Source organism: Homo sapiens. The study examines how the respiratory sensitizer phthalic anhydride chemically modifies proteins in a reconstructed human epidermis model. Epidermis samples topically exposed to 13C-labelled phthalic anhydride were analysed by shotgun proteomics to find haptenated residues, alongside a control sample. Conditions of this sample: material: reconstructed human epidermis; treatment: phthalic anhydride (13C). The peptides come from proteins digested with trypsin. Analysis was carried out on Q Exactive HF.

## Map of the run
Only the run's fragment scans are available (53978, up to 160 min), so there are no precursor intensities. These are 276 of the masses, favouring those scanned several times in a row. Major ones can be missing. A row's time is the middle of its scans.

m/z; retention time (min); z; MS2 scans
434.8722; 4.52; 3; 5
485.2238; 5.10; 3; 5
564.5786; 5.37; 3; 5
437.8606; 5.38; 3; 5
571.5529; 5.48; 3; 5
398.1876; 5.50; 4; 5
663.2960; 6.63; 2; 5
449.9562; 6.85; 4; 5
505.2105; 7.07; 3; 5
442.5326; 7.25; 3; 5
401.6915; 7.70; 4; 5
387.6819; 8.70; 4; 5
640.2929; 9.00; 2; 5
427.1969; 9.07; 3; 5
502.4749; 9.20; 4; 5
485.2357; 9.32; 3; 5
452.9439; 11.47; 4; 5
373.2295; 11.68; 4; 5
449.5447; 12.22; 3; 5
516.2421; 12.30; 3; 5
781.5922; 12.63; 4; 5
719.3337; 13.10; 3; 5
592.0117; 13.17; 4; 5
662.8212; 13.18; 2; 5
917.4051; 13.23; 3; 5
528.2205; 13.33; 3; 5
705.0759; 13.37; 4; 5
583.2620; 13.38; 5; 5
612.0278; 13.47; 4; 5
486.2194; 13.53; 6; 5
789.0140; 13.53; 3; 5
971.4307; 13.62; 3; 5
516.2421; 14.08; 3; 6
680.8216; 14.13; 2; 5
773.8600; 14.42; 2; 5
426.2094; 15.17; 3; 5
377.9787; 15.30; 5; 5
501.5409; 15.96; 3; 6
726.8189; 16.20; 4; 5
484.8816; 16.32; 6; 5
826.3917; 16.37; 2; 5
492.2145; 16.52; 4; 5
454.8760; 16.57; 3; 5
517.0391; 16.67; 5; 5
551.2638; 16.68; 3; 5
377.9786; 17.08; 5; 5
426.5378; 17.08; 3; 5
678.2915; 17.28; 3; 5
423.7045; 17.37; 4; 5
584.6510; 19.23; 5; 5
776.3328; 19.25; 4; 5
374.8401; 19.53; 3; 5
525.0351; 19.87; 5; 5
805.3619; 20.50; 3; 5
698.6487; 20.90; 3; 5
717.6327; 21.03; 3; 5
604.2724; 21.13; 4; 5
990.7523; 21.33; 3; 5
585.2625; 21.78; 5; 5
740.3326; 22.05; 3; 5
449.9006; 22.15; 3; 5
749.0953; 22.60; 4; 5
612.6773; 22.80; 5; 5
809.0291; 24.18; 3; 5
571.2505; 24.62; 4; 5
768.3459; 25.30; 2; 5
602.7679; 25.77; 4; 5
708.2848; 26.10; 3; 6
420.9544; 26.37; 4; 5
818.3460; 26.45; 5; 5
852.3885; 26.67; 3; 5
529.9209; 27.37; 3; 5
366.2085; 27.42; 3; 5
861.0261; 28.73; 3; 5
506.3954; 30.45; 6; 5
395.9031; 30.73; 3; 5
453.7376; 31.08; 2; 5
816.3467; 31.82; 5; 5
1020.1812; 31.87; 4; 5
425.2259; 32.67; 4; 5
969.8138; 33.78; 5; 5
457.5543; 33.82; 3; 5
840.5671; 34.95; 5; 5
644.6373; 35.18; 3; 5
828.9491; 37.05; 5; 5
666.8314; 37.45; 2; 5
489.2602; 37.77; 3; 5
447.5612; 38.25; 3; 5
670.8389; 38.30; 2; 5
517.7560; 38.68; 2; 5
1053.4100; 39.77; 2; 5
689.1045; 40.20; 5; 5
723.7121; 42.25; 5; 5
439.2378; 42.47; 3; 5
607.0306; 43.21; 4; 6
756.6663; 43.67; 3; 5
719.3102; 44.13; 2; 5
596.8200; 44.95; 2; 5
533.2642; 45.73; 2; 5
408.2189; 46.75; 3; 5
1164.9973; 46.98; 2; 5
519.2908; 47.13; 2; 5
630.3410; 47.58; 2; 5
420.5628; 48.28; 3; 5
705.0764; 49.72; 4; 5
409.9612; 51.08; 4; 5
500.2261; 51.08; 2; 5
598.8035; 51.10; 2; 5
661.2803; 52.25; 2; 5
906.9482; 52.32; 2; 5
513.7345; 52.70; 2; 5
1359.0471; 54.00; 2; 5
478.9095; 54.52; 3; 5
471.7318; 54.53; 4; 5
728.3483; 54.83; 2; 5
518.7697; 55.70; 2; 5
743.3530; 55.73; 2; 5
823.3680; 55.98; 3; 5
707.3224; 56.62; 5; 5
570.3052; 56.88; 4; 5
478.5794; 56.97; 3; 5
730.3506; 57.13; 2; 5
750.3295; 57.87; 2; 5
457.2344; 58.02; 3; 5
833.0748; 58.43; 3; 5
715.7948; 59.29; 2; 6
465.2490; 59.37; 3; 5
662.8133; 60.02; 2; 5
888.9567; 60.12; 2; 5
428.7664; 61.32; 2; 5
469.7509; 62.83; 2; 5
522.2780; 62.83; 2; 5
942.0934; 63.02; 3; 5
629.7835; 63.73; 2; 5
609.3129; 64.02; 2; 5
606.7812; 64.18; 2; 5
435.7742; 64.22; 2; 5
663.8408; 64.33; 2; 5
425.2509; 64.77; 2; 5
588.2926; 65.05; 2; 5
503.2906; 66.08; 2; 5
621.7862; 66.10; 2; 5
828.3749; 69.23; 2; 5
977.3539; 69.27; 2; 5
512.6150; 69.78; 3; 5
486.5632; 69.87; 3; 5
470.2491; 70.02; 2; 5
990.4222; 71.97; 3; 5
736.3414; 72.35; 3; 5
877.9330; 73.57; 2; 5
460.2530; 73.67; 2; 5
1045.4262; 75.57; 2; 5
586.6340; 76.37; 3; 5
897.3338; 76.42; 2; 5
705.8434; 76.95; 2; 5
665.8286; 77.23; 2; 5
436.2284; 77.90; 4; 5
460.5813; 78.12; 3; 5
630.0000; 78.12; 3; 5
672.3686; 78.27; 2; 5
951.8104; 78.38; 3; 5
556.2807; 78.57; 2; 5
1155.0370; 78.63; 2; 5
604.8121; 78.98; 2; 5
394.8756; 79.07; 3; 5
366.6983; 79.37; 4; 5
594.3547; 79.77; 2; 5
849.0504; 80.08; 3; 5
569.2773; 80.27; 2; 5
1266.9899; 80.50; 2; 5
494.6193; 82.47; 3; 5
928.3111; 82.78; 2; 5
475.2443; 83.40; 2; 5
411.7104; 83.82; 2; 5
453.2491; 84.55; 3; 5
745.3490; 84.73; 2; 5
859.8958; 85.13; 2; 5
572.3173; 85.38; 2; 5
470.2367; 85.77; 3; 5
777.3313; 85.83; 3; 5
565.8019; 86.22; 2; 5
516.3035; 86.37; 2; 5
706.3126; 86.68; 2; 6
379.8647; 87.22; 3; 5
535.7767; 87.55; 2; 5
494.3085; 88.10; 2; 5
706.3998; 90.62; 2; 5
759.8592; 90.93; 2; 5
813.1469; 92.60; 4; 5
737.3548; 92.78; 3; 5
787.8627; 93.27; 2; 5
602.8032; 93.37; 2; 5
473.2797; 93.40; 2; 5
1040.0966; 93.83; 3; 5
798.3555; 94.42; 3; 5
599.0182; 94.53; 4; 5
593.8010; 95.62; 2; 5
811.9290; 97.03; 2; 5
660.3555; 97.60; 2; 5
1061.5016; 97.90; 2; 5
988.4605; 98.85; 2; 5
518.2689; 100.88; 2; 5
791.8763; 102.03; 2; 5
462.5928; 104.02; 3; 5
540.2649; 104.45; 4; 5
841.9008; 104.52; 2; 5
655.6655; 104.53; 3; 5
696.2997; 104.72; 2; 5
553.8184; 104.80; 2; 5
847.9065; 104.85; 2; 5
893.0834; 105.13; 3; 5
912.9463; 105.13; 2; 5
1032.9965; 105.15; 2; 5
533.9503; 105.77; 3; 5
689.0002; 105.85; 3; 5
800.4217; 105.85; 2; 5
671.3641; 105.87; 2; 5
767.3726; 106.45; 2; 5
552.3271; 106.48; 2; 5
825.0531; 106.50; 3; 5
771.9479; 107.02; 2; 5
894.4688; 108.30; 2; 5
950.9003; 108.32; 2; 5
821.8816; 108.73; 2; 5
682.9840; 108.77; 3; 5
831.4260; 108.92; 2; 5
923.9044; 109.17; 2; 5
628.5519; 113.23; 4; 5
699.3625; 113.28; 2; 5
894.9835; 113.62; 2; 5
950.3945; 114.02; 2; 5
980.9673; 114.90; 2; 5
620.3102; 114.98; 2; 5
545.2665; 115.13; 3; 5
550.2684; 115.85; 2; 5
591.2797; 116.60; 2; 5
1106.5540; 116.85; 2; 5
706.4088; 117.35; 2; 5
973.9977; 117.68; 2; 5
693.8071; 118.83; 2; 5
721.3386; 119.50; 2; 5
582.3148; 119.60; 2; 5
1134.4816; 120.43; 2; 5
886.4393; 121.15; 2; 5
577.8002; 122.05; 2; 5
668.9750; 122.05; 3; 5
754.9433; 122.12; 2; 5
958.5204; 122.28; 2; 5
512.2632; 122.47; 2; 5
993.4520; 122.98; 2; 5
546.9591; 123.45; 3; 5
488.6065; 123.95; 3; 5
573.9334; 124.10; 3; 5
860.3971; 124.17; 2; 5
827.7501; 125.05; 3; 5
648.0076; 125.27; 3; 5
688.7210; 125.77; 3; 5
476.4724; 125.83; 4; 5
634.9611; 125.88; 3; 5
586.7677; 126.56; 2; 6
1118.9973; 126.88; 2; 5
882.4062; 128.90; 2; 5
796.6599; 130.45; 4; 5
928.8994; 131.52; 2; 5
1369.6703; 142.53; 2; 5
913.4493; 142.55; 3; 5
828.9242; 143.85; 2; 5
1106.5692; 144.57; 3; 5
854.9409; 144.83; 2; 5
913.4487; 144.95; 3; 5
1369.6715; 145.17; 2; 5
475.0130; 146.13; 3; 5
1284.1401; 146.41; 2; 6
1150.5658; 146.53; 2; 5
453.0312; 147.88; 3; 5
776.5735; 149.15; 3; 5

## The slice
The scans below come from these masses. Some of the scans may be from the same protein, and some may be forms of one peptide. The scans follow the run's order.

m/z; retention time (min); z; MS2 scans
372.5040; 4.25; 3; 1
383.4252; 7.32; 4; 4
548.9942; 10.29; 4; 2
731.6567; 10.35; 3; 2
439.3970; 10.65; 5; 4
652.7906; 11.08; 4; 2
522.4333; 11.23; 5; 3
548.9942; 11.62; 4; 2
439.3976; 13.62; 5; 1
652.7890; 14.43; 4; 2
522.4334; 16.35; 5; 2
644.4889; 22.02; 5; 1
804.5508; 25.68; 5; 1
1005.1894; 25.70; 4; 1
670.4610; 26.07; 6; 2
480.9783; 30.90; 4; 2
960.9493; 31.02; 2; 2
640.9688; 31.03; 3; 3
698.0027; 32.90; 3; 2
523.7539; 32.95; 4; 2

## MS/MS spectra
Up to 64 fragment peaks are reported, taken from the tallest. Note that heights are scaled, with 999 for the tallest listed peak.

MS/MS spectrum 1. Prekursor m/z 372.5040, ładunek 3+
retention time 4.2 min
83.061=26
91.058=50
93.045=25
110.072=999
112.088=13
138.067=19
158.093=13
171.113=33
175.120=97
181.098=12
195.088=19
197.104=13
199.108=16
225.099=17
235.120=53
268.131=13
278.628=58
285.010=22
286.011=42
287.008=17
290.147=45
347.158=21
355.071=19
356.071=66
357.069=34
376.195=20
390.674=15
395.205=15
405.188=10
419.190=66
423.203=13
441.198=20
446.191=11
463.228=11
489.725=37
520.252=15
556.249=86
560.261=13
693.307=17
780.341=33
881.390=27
Fragment annotation:
175.120,y1
290.147,y2
419.190,y3
556.249,y4
278.628,y4^2
693.307,y5
347.158,y5^2
780.341,y6
390.674,y6^2
881.390,y7
441.198,y7^2
489.725,y8^2
235.120,b2
423.203,b4
560.261,b5
158.093,y1-NH3
405.188,b4-H2O
395.205,a4
171.113,internal PT-CO
181.098,internal PT-H2O
197.104,internal SH-CO
199.108,internal PT
225.099,internal SH
110.072,imm. H
112.088,imm. R-NH3
Suggested sequence: HPTSHHEDR
Certainty: secure, 99%
Protein: Filaggrin (FLG, P20930)

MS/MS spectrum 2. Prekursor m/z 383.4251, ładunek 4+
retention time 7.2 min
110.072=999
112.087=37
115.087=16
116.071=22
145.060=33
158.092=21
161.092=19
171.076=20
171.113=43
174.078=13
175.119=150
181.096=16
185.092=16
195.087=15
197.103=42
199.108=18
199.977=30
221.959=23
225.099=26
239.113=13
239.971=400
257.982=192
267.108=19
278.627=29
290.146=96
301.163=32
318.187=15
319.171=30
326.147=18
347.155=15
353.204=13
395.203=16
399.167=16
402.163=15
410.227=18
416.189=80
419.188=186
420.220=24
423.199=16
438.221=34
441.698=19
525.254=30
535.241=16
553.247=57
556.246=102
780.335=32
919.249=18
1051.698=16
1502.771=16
Relative to scan 1, the neutral mass is about 415.18 Da heavier. Recurring here: that scan's y1, y2, y3, y4, y4^2, y5^2 and y6.
Fragment annotation:
175.119,y1
290.146,y2
419.188,y3
556.246,y4
278.627,y4^2
347.155,y5^2
780.335,y6
416.189,b4
553.247,b5
158.092,y1-NH3
402.163,y3-NH3
535.241,b5-H2O
145.060,a2
525.254,a5
171.113,internal PT-CO
181.096,internal PT-H2O
197.103,internal SH-CO
199.108,internal PT
225.099,internal SH
239.113,internal HE-CO
267.108,internal HE
301.163,internal GSR
326.147,internal TSH
423.199,internal HPTS
438.221,internal GSRH
110.072,imm. H
112.087,imm. R-NH3
Suggested sequence: DGSRHPTSHHEDR
Certainty: secure, 99%
Protein: Filaggrin (FLG, P20930)

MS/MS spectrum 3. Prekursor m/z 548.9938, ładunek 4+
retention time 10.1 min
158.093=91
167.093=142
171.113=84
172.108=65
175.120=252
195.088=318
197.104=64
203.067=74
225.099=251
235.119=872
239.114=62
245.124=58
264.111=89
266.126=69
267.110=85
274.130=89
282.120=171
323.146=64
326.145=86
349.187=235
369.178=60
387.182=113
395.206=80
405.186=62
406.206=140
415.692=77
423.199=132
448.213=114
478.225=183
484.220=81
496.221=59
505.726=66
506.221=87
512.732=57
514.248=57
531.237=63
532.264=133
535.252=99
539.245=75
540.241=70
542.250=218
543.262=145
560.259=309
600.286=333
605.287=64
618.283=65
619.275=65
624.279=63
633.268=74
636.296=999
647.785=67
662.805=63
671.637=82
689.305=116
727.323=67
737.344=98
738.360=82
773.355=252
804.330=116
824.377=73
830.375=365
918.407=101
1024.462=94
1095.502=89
Fragment annotation:
175.120,y1
349.187,y3
478.225,y4
636.296,y6
773.355,y7
387.182,y7^2
830.375,y8
415.692,y8^2
484.220,y9^2
323.146,y9^3
1024.462,y10
512.732,y10^2
1095.502,y11
235.119,b2
423.199,b4
560.259,b5
158.093,y1-NH3
245.124,y2-NH3
618.283,y6-H2O
619.275,y6-NH3
539.245,y11-H2O^2
405.186,b4-H2O
542.250,b5-H2O
540.241,b9-H2O^2
395.206,a4
532.264,a5
167.093,internal GH-CO
195.088,internal GH
197.104,internal SH-CO
225.099,internal SH
239.114,internal HE-CO
264.111,internal GHS-H2O
266.126,internal AGH
267.110,internal HE
282.120,internal GHS
326.145,internal TSH
689.305,internal PTSHHE
Suggested sequence: HPTSHHEDRAGHGHSAESSR via the M+1 peak
Certainty: probable, 90%
Protein: Filaggrin (FLG, P20930)

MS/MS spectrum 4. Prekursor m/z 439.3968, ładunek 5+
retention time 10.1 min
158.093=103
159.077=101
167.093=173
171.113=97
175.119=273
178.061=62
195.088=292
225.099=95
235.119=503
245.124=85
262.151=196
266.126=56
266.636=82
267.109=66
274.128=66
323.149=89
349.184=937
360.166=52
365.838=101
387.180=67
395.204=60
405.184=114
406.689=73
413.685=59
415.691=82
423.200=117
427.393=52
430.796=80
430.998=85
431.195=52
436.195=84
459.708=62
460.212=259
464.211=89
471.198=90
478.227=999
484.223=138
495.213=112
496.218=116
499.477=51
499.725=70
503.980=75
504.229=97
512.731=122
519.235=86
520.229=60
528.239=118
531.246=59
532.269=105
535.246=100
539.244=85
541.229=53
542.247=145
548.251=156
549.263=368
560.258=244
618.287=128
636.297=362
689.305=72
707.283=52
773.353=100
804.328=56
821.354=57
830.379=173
Compared with scan 1, the neutral mass is about 1077.46 Da heavier. Recurring here: scan 1's b2, b4, b5 and y1.
Fragment annotation:
175.119,y1
262.151,y2
349.184,y3
478.227,y4
549.263,y5
636.297,y6
773.353,y7
387.180,y7^2
830.379,y8
415.691,y8^2
484.223,y9^2
323.149,y9^3
512.731,y10^2
548.251,y11^2
365.838,y11^3
235.119,b2
423.200,b4
560.258,b5
413.685,b7^2
471.198,b8^2
158.093,y1-NH3
245.124,y2-NH3
460.212,y4-H2O
266.126,y5-H2O^2
618.287,y6-H2O
406.689,y8-H2O^2
539.244,y11-H2O^2
405.184,b4-H2O
542.247,b5-H2O
541.229,b9-NH3^2
395.204,a4
159.077,internal SA
167.093,internal GH-CO
195.088,internal GH
225.099,internal SH
267.109,internal HE
689.305,internal PTSHHE
Suggested sequence: HPTSHHEDR[Deamidated]AGHGHSAESSR
Certainty: probable, 90%
Protein: Filaggrin (FLG, P20930)

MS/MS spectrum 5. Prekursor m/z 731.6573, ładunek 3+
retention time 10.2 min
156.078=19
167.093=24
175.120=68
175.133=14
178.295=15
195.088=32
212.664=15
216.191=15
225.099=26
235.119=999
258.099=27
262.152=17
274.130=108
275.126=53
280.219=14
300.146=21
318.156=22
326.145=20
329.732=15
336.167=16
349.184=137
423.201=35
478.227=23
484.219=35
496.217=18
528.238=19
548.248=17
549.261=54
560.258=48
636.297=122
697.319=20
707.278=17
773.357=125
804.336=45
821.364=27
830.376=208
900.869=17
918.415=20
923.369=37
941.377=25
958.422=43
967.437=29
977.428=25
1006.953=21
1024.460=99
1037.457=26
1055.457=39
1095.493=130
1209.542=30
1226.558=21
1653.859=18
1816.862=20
Fragment annotation:
175.120,y1
262.152,y2
349.184,y3
478.227,y4
549.261,y5
636.297,y6
773.357,y7
830.376,y8
967.437,y9
484.219,y9^2
1024.460,y10
1095.493,y11
548.248,y11^2
235.119,b2
336.167,b3
423.201,b4
560.258,b5
697.319,b6
941.377,b8
318.156,b3-H2O
923.369,b8-H2O
167.093,internal GH-CO
195.088,internal GH
225.099,internal SH
275.126,internal HH
326.145,internal TSH
Suggested sequence: HPTSHHEDRAGHGHSAESSR via the M+1 peak
Certainty: probable, 90%
Protein: Filaggrin (FLG, P20930)

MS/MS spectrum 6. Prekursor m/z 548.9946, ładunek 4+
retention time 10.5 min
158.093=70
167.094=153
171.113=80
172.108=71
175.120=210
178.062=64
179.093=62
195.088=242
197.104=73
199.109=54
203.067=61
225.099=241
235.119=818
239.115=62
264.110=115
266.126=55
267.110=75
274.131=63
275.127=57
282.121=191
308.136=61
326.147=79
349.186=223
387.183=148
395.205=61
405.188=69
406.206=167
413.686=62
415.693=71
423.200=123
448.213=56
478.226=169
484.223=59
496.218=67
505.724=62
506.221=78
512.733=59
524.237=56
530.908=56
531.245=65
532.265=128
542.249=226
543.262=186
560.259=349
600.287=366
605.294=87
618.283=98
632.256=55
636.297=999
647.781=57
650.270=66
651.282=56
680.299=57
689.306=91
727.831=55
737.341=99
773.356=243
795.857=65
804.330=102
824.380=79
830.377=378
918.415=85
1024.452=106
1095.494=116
Same neutral mass as scan 4, in a different charge state and at about the same time. Recurring here: that scan's y4, y6, y7, y7^2, y8, y8^2, y9^2 and y10^2.
Fragment annotation:
175.120,y1
349.186,y3
478.226,y4
636.297,y6
773.356,y7
387.183,y7^2
830.377,y8
415.693,y8^2
484.223,y9^2
1024.452,y10
512.733,y10^2
1095.494,y11
235.119,b2
423.200,b4
560.259,b5
413.686,b7^2
158.093,y1-NH3
618.283,y6-H2O
405.188,b4-H2O
542.249,b5-H2O
395.205,a4
532.265,a5
167.094,internal GH-CO
171.113,internal PT-CO
195.088,internal GH
197.104,internal SH-CO
199.109,internal PT
225.099,internal SH
239.115,internal HE-CO
264.110,internal GHS-H2O
266.126,internal AGH
267.110,internal HE
275.127,internal HH
282.121,internal GHS
308.136,internal TSH-H2O
326.147,internal TSH
689.306,internal PTSHHE
Suggested sequence: HPTSHHEDR[Deamidated]AGHGHSAESSR
Certainty: probable, 85%
Competing matches: none of these (outside chance, 15%)
Protein: Filaggrin (FLG, P20930)

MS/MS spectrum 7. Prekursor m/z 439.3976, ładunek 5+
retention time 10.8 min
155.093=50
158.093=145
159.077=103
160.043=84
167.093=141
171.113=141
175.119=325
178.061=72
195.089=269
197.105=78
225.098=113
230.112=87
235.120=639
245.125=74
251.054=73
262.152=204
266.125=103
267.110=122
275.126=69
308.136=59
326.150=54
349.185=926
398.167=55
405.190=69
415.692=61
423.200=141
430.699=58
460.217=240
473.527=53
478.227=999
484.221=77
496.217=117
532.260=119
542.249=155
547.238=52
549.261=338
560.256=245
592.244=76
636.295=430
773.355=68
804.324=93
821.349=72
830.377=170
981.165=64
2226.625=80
Fragment annotation:
175.119,y1
262.152,y2
349.185,y3
478.227,y4
549.261,y5
636.295,y6
773.355,y7
830.377,y8
415.692,y8^2
484.221,y9^2
235.120,b2
423.200,b4
560.256,b5
158.093,y1-NH3
245.125,y2-NH3
460.217,y4-H2O
405.190,b4-H2O
542.249,b5-H2O
532.260,a5
159.077,internal SA
167.093,internal GH-CO
195.089,internal GH
197.105,internal SH-CO
225.098,internal SH
266.125,internal AGH
267.110,internal HE
275.126,internal HH
Suggested sequence: HPTSHHEDRAGHGHSAESSR via the M+1 peak
Certainty: probable, 90%
Protein: Filaggrin (FLG, P20930)

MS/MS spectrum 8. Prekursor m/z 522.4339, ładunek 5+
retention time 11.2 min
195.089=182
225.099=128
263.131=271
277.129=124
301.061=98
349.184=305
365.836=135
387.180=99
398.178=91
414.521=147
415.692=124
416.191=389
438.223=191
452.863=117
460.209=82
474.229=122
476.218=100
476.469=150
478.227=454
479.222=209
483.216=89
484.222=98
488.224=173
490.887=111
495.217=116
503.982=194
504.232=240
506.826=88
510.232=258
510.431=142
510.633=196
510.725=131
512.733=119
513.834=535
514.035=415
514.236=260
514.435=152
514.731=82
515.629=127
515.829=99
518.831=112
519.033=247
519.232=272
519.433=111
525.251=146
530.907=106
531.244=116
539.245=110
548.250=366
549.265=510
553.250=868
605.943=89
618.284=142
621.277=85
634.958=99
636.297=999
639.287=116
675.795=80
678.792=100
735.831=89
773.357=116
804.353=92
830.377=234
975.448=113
Compared with scan 6, this peptide measures about 415.18 Da heavier. Shared peaks include that scan's y4, y6, y7, y7^2, y8, y8^2, y9^2 and y10^2. Moved by the same mass, divided by the ion's charge: that scan's b5 to 975.448 (b9 here), b7^2 to 621.277 (b11^2 here).
Fragment annotation:
349.184,y3
478.227,y4
549.265,y5
636.297,y6
773.357,y7
387.180,y7^2
830.377,y8
415.692,y8^2
484.222,y9^2
512.733,y10^2
548.250,y11^2
365.836,y11^3
416.191,b4
553.250,b5
277.129,b5^2
975.448,b9
488.224,b9^2
621.277,b11^2
414.521,b11^3
678.792,b12^2
452.863,b12^3
618.284,y6-H2O
539.245,y11-H2O^2
675.795,y13-NH3^2
398.178,b4-H2O
479.222,b9-H2O^2
525.251,a5
518.831,precursor-H2O^5
519.033,precursor-NH3^5
195.089,internal GH
225.099,internal SH
438.223,internal GSRH
519.232,precursor-NH3^5 M+1
519.433,precursor-NH3^5 M+2
Suggested sequence: DGSRHPTSHHEDR[Deamidated]AGHGHSAESSR
Certainty: favoured, 80%
Competing matches: DGSRHPTSHHEDRAGHGHSAESSR via the M+1 peak (outside chance, 5%)
Protein: Filaggrin (FLG, P20930)

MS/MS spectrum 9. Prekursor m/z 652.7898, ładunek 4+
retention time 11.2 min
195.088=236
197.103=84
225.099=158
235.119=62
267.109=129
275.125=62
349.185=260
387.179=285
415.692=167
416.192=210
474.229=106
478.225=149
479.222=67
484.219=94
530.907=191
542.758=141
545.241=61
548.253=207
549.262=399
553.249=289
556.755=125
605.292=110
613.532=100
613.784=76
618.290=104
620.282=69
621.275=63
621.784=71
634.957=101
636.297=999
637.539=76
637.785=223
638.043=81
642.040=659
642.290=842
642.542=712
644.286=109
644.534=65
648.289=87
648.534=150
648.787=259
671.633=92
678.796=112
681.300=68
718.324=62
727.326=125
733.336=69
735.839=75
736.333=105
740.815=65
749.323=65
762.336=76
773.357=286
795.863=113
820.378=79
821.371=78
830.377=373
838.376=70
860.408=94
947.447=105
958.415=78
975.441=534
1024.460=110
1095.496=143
Compared with scan 6, this peptide measures about 415.18 Da heavier. Recurring here: scan 6's y6, y7, y7^2, y8, y8^2, y9^2, y10 and y11. Shifted by that mass, divided by the ion's charge: scan 6's b4 to 838.376 (b8 here), b5 to 975.441 (b9 here), b7^2 to 621.275 (b11^2 here).
Fragment annotation:
349.185,y3
478.225,y4
549.262,y5
636.297,y6
773.357,y7
387.179,y7^2
830.377,y8
415.692,y8^2
484.219,y9^2
1024.460,y10
1095.496,y11
548.253,y11^2
545.241,y15^3
416.192,b4
553.249,b5
838.376,b8
975.441,b9
556.755,b10^2
621.275,b11^2
678.796,b12^2
821.371,b15^2
618.290,y6-H2O
733.336,b7-H2O
820.378,b8-H2O
958.415,b9-NH3
479.222,b9-H2O^2
947.447,a9
648.289,precursor-H2O^4
648.534,precursor-NH3^4
195.088,internal GH
197.103,internal SH-CO
225.099,internal SH
235.119,internal HP
267.109,internal HE
275.125,internal HH
648.787,precursor-NH3^4 M+1
Suggested sequence: DGSRHPTSHHEDR[Deamidated]AGHGHSAESSR
Certainty: probable, 90%
Protein: Filaggrin (FLG, P20930)

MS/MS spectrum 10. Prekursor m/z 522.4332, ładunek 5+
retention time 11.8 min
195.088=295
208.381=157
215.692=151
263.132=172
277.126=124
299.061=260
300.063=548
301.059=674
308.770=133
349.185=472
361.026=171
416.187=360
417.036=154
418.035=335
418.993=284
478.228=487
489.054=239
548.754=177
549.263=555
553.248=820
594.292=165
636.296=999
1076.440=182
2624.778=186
Fragment annotation:
349.185,y3
478.228,y4
549.263,y5
636.296,y6
416.187,b4
553.248,b5
277.126,b5^2
195.088,internal GH
Suggested sequence: DGSRHPTSHHEDRAGHGHSAESSR via the M+1 peak
Certainty: probable, 90%
Protein: Filaggrin (FLG, P20930)

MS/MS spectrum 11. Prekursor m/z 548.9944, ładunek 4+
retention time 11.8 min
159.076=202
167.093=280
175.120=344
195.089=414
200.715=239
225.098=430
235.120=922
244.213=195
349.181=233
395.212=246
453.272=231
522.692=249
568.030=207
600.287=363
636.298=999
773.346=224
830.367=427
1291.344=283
Fragment annotation:
175.120,y1
349.181,y3
636.298,y6
773.346,y7
830.367,y8
235.120,b2
159.076,internal SA
167.093,internal GH-CO
195.089,internal GH
225.098,internal SH
Suggested sequence: HPTSHHEDRAGHGHSAESSR via the M+1 peak
Certainty: probable, 90%
Protein: Filaggrin (FLG, P20930)

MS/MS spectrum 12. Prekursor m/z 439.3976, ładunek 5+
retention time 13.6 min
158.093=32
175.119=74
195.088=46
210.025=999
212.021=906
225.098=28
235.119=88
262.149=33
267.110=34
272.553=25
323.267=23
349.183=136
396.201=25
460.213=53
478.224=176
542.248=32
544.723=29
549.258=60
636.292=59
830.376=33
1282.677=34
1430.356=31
Fragment annotation:
175.119,y1
262.149,y2
349.183,y3
478.224,y4
549.258,y5
636.292,y6
830.376,y8
235.119,b2
158.093,y1-NH3
460.213,y4-H2O
542.248,b5-H2O
Suggested sequence: HPTSHHEDRAGHGHSAESSR via the M+1 peak
Certainty: probable, 90%
Protein: Filaggrin (FLG, P20930)

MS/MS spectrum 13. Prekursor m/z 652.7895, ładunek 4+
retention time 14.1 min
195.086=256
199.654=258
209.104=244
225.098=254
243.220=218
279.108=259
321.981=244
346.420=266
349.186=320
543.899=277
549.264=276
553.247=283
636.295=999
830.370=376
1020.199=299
Fragment annotation:
349.186,y3
549.264,y5
636.295,y6
830.370,y8
553.247,b5
195.086,internal GH
225.098,internal SH
Suggested sequence: DGSRHPTSHHEDRAGHGHSAESSR via the M+1 peak
Certainty: uncertain, 60%
Competing matches: none of these (uncertain, 40%)
Protein: Filaggrin (FLG, P20930), if the peptide is right

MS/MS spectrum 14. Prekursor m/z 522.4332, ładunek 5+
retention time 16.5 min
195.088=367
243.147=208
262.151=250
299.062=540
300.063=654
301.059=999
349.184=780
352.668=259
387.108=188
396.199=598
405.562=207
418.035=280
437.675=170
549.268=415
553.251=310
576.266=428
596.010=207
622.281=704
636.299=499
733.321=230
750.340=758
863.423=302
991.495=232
Fragment annotation:
262.151,y2
349.184,y3
549.268,y5
636.299,y6
553.251,b5
Suggested sequence: DGSRHPTSHHEDRAGHGHSAESSR via the M+1 peak
Certainty: uncertain, 60%
Competing matches: none of these (uncertain, 40%)
Protein: Filaggrin (FLG, P20930), if the peptide is right

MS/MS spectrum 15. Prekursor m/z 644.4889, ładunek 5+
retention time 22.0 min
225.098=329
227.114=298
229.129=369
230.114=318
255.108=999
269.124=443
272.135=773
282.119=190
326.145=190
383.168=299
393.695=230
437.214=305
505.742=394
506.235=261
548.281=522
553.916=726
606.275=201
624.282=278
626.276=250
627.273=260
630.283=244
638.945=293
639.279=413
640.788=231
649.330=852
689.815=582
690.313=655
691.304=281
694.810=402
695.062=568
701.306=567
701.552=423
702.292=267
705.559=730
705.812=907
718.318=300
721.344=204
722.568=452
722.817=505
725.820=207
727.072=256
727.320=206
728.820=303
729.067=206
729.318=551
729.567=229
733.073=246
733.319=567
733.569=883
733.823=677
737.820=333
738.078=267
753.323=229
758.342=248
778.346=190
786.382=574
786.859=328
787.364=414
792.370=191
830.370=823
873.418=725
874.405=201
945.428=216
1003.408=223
Fragment annotation:
548.281,y5
649.330,y6
786.382,y7
393.695,y7^2
873.418,y8
437.214,y8^2
505.742,y9^2
689.815,y13^2
758.342,y14^2
786.859,y15^2
830.370,y16^2
553.916,y16^3
272.135,b6^2
701.306,b13^2
778.346,y15-NH3^2
282.119,internal SGH
326.145,internal SHT
690.313,y13^2 M+1
787.364,y15^2 M+1
Suggested sequence: GGRQGSYHEQSVDRSGHSGSHHSHTTSQGR via the M+2 peak
Certainty: outside chance, 35%
Competing matches: GGRQ[Deamidated]GSYHEQSVDRSGHSGSHHSHTTSQGR via the M+1 peak (outside chance, 30%); GGRQGSYHEQ[Deamidated]SVDRSGHSGSHHSHTTSQGR via the M+1 peak (outside chance, 20%)
Protein: Filaggrin (FLG, P20930)

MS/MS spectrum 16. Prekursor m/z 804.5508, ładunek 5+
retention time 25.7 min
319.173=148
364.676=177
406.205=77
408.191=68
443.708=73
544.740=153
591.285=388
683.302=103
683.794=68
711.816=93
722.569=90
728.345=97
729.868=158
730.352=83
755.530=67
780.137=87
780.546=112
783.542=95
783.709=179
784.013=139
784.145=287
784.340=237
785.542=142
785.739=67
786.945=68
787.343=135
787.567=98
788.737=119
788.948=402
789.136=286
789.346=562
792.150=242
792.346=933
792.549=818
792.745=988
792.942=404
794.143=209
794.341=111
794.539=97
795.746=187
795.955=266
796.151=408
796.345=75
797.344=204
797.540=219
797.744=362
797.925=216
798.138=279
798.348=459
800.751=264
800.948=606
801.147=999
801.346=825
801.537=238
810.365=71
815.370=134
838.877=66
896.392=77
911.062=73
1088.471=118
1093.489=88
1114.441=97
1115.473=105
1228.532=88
Fragment annotation:
319.173,y3
406.205,y4
591.285,y6
728.345,y7
364.676,y7^2
815.370,y8
408.191,y8^2
443.708,y9^2
1088.471,y11
544.740,y11^2
798.348,y8-NH3
1114.441,b10-H2O
800.751,precursor-NH3^5
800.948,precursor-NH3^5 M+1
801.147,precursor-NH3^5 M+2
801.346,precursor-NH3^5 M+3
Suggested sequence: Q[Deamidated]GSYHEQSVDRSGHSGSHHSHTTSQGRSDASHGQSGSR via the M+2 peak
Certainty: outside chance, 25%
Competing matches: QGSYHEQSVDRSGHSGSHHSHTTSQGRSDASHGQSGSR via the M+3 peak (outside chance, 15%); QGSYHEQ[Deamidated]SVDRSGHSGSHHSHTTSQGRSDASHGQSGSR via the M+2 peak (outside chance, 15%); QGSYHEQSVDRSGHSGSHHSHTTSQ[Deamidated]GRSDASHGQSGSR via the M+2 peak (outside chance, 10%); none of these (outside chance, 35%)
Protein: Filaggrin (FLG, P20930), if the peptide is right

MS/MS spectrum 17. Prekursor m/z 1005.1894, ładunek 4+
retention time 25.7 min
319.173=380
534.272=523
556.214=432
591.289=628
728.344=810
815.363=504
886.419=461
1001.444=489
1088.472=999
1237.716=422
Fragment annotation:
319.173,y3
534.272,y5
591.289,y6
728.344,y7
815.363,y8
886.419,y9
1001.444,y10
1088.472,y11
556.214,b5-NH3
Suggested sequence: QGSYHEQSVDRSGHSGSHHSHTTSQGRSDASHGQSGSR via the M+2 peak
Certainty: outside chance, 20%
Competing matches: QGSYHEQSVDRSGHSGSHHSHTTSQ[Deamidated]GRSDASHGQSGSR via the M+1 peak (outside chance, 15%); QGSYHEQ[Deamidated]SVDRSGHSGSHHSHTTSQGRSDASHGQSGSR via the M+1 peak (outside chance, 15%); Q[Deamidated]GSYHEQSVDRSGHSGSHHSHTTSQGRSDASHGQSGSR via the M+1 peak (outside chance, 5%); none of these (uncertain, 45%)
Protein: Filaggrin (FLG, P20930), if the peptide is right

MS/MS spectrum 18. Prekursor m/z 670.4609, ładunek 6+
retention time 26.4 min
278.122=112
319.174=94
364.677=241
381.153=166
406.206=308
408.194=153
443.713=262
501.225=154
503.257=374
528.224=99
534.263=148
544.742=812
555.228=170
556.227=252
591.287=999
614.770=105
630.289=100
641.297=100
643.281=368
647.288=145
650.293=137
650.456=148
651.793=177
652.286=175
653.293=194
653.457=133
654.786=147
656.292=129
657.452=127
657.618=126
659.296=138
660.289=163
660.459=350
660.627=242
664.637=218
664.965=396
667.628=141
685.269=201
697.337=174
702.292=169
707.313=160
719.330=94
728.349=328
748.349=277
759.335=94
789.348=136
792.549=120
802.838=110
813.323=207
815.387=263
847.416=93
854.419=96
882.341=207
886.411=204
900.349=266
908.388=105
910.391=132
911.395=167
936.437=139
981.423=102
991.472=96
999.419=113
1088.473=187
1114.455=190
Fragment annotation:
319.174,y3
406.206,y4
534.263,y5
591.287,y6
728.349,y7
364.677,y7^2
815.387,y8
408.194,y8^2
886.411,y9
443.713,y9^2
501.225,y10^2
1088.473,y11
544.742,y11^2
759.335,y15^2
702.292,b6
555.228,b5-H2O
278.122,b5-H2O^2
685.269,b6-NH3
813.323,b7-NH3
900.349,b8-NH3
999.419,b9-NH3
1114.455,b10-NH3
707.313,b13-H2O^2
556.227,b5-H2O M+1
Suggested sequence: QGSYHEQSVDRSGHSGSHHSHTTSQ[Deamidated]GRSDASHGQSGSR via the M+1 peak
Certainty: favoured, 70%
Competing matches: QGSYHEQSVDRSGHSGSHHSHTTSQGRSDASHGQSGSR via the M+2 peak (outside chance, 15%); none of these (outside chance, 15%)
Protein: Filaggrin (FLG, P20930)

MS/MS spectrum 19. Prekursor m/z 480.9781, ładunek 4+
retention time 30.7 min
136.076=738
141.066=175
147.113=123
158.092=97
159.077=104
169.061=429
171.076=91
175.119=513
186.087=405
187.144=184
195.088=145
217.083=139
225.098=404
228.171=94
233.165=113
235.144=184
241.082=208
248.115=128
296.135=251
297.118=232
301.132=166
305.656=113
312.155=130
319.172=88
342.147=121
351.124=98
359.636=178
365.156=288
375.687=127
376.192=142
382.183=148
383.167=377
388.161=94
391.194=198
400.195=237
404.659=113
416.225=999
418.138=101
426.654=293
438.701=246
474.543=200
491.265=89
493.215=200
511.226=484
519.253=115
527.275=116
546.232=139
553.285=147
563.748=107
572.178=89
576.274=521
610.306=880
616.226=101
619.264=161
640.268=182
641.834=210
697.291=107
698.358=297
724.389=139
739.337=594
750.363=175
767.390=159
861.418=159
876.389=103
Fragment annotation:
175.119,y1
319.172,y3
416.225,y4
553.285,y5
610.306,y6
305.656,y6^2
767.390,y7
491.265,y9^2
225.098,b2
296.135,b3
383.167,b4
511.226,b5
640.268,b6
697.291,b7
158.092,y1-NH3
750.363,y7-NH3
375.687,y7-NH3^2
365.156,b4-H2O
493.215,b5-H2O
Suggested sequence: HSASQEGQDTIR[Deamidated]GHPGSR
Certainty: probable, 90%
Protein: Filaggrin (FLG, P20930)

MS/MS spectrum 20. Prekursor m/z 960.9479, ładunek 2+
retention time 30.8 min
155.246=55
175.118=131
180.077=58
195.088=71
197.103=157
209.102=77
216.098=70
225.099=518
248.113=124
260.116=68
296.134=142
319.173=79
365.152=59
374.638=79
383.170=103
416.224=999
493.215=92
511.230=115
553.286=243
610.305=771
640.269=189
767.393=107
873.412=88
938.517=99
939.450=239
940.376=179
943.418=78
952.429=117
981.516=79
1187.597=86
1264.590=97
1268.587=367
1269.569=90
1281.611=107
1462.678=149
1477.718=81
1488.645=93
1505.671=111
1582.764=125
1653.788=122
Same neutral mass as scan 19, in a different charge state and at about the same time. Recurring here: that scan's b5, b6, y1, y3, y4, y5, y6 and y7.
Fragment annotation:
175.118,y1
319.173,y3
416.224,y4
553.286,y5
610.305,y6
767.393,y7
981.516,y9
1281.611,y12
225.099,b2
296.134,b3
383.170,b4
511.230,b5
640.269,b6
940.376,b9
1505.671,b14
1264.590,y12-NH3
365.152,b4-H2O
493.215,b5-H2O
1488.645,b14-NH3
197.103,a2
952.429,precursor-NH3^2
195.088,internal GH
216.098,internal SQ
Suggested sequence: HSASQEGQDTIR[Deamidated]GHPGSR
Certainty: probable, 90%
Protein: Filaggrin (FLG, P20930)

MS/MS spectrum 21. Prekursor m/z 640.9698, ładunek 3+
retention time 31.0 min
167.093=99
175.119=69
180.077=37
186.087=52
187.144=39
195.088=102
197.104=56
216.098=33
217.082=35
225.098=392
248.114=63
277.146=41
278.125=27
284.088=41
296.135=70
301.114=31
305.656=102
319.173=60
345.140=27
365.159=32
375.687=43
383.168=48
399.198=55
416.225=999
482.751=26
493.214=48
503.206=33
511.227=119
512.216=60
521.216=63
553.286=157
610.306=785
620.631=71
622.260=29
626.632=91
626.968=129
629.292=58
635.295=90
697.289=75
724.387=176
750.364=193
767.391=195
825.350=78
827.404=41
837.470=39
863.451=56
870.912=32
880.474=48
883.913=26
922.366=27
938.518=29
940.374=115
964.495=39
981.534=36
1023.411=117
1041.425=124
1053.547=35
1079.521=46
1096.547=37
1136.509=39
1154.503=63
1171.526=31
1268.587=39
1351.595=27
The same neutral mass as scan 19, in a different charge state and at about the same time. Recurring here: that scan's b7, y1, y3, y4, y5, y6, y6^2 and y7.
Fragment annotation:
175.119,y1
319.173,y3
416.225,y4
553.286,y5
277.146,y5^2
610.306,y6
305.656,y6^2
767.391,y7
880.474,y8
1096.547,y10
225.098,b2
296.135,b3
383.168,b4
511.227,b5
697.289,b7
825.350,b8
940.374,b9
1041.425,b10
521.216,b10^2
1154.503,b11
399.198,y4-NH3
750.364,y7-NH3
375.687,y7-NH3^2
863.451,y8-NH3
964.495,y9-NH3
482.751,y9-NH3^2
1079.521,y10-NH3
883.913,y17-NH3^2
278.125,b3-H2O
365.159,b4-H2O
493.214,b5-H2O
622.260,b6-H2O
922.366,b9-H2O
1023.411,b10-H2O
1351.595,b13-NH3
197.104,a2
635.295,precursor-NH3^3
167.093,internal GH-CO
186.087,internal GQ
195.088,internal GH
216.098,internal SQ
217.082,internal DT
301.114,internal GQD
345.140,internal SQE
Suggested sequence: HSASQEGQDTIR[Deamidated]GHPGSR
Certainty: probable, 90%
Protein: Filaggrin (FLG, P20930)

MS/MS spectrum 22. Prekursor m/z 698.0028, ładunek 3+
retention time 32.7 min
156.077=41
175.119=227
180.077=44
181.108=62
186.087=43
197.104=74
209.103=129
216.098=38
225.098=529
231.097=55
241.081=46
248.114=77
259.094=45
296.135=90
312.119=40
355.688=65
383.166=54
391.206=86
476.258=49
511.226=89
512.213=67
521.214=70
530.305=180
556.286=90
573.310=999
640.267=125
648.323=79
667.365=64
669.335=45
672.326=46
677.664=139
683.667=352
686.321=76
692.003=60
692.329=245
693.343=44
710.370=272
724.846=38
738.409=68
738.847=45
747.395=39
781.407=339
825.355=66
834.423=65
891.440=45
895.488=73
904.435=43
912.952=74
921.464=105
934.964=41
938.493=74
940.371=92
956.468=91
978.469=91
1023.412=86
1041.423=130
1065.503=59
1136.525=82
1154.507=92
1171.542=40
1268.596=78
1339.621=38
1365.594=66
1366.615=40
Relative to scan 21, the neutral mass is about 171.10 Da heavier. Shared peaks include scan 21's b4, b5, b8, b9, b10, b10^2, b11 and y1.
Fragment annotation:
175.119,y1
225.098,b2
296.135,b3
383.166,b4
511.226,b5
640.267,b6
825.355,b8
940.371,b9
1041.423,b10
521.214,b10^2
1154.507,b11
1023.412,b10-H2O
512.213,b10-H2O^2
197.104,a2
692.003,precursor-H2O^3
692.329,precursor-NH3^3
Suggested sequence: HSASQEGQDTIRGHP[Oxidation]GSRR
Certainty: favoured, 70%
Competing matches: none of these (outside chance, 30%)
Protein: Filaggrin (FLG, P20930), if the peptide is right

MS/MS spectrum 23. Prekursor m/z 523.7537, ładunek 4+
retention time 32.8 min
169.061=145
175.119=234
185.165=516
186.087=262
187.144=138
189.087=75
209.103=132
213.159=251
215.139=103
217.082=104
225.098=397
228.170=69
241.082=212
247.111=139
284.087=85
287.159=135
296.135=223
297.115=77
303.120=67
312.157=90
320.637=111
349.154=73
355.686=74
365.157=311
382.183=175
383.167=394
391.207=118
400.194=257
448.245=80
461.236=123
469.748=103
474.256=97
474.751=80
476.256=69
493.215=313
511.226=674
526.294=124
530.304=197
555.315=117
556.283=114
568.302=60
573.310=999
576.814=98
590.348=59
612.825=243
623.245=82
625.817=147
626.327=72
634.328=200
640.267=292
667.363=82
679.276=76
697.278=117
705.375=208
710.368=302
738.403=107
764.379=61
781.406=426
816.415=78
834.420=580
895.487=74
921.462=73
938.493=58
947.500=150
Relative to scan 21, this peptide measures about 171.10 Da heavier. Shared peaks include scan 21's b2, b3, b4, b5, b7 and y1. Moved by the same mass: scan 21's y7 to 938.493 (y8 here).
Fragment annotation:
175.119,y1
938.493,y8
469.748,y8^2
526.294,y9^2
576.814,y10^2
634.328,y11^2
225.098,b2
296.135,b3
383.167,b4
511.226,b5
640.267,b6
320.637,b6^2
697.278,b7
349.154,b7^2
764.379,y7-H2O
921.462,y8-NH3
461.236,y8-NH3^2
568.302,y10-NH3^2
625.817,y11-NH3^2
365.157,b4-H2O
493.215,b5-H2O
247.111,b5-H2O^2
623.245,b6-NH3
679.276,b7-H2O
Suggested sequence: HSASQEGQDTIRGHP[Oxidation]GSRR
Certainty: favoured, 70%
Competing matches: none of these (outside chance, 30%)
Protein: Filaggrin (FLG, P20930), if the peptide is right

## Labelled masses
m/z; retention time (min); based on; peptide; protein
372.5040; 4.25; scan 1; HPTSHHEDR; FLG
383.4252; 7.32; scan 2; DGSRHPTSHHEDR; FLG
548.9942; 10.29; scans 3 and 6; HPTSHHEDRAGHGHSAESSR via the M+1 peak; FLG
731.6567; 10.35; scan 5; HPTSHHEDRAGHGHSAESSR via the M+1 peak; FLG
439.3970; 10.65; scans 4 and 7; HPTSHHEDRAGHGHSAESSR via the M+1 peak; FLG
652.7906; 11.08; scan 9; DGSRHPTSHHEDR[Deamidated]AGHGHSAESSR; FLG
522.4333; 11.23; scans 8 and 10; DGSRHPTSHHEDRAGHGHSAESSR via the M+1 peak; FLG
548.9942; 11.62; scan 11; HPTSHHEDRAGHGHSAESSR via the M+1 peak; FLG
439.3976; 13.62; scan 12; HPTSHHEDRAGHGHSAESSR via the M+1 peak; FLG
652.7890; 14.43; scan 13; DGSRHPTSHHEDRAGHGHSAESSR via the M+1 peak (uncertain); FLG, if the peptide is right
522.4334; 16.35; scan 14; DGSRHPTSHHEDRAGHGHSAESSR via the M+1 peak (uncertain); FLG, if the peptide is right
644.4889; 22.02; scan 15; GGRQGSYHEQSVDRSGHSGSHHSHTTSQGR via the M+2 peak (uncertain); FLG
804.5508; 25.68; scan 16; Q[Deamidated]GSYHEQSVDRSGHSGSHHSHTTSQGRSDASHGQSGSR via the M+2 peak (only a guess); FLG, if the peptide is right
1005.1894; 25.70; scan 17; QGSYHEQSVDRSGHSGSHHSHTTSQGRSDASHGQSGSR via the M+2 peak (only a guess); FLG, if the peptide is right
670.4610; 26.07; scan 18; QGSYHEQSVDRSGHSGSHHSHTTSQ[Deamidated]GRSDASHGQSGSR via the M+1 peak (uncertain); FLG
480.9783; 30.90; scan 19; HSASQEGQDTIR[Deamidated]GHPGSR; FLG
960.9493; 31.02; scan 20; HSASQEGQDTIR[Deamidated]GHPGSR; FLG
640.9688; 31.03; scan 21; HSASQEGQDTIR[Deamidated]GHPGSR; FLG
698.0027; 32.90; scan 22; HSASQEGQDTIRGHP[Oxidation]GSRR (uncertain); FLG, if the peptide is right
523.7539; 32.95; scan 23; HSASQEGQDTIRGHP[Oxidation]GSRR (uncertain); FLG, if the peptide is right

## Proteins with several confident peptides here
- Scans 1, 2, 3, 4, 5, 6, 7, 8, 9, 10, 11, 12, 15, 18, 19, 20 and 21: 7 peptides of Filaggrin (FLG, P20930). These scans cover residues 3573-3596, 3748-3765 and 3767-3807 of its 4061 residues. Scans 13, 14, 16, 17, 22 and 23 may belong here too.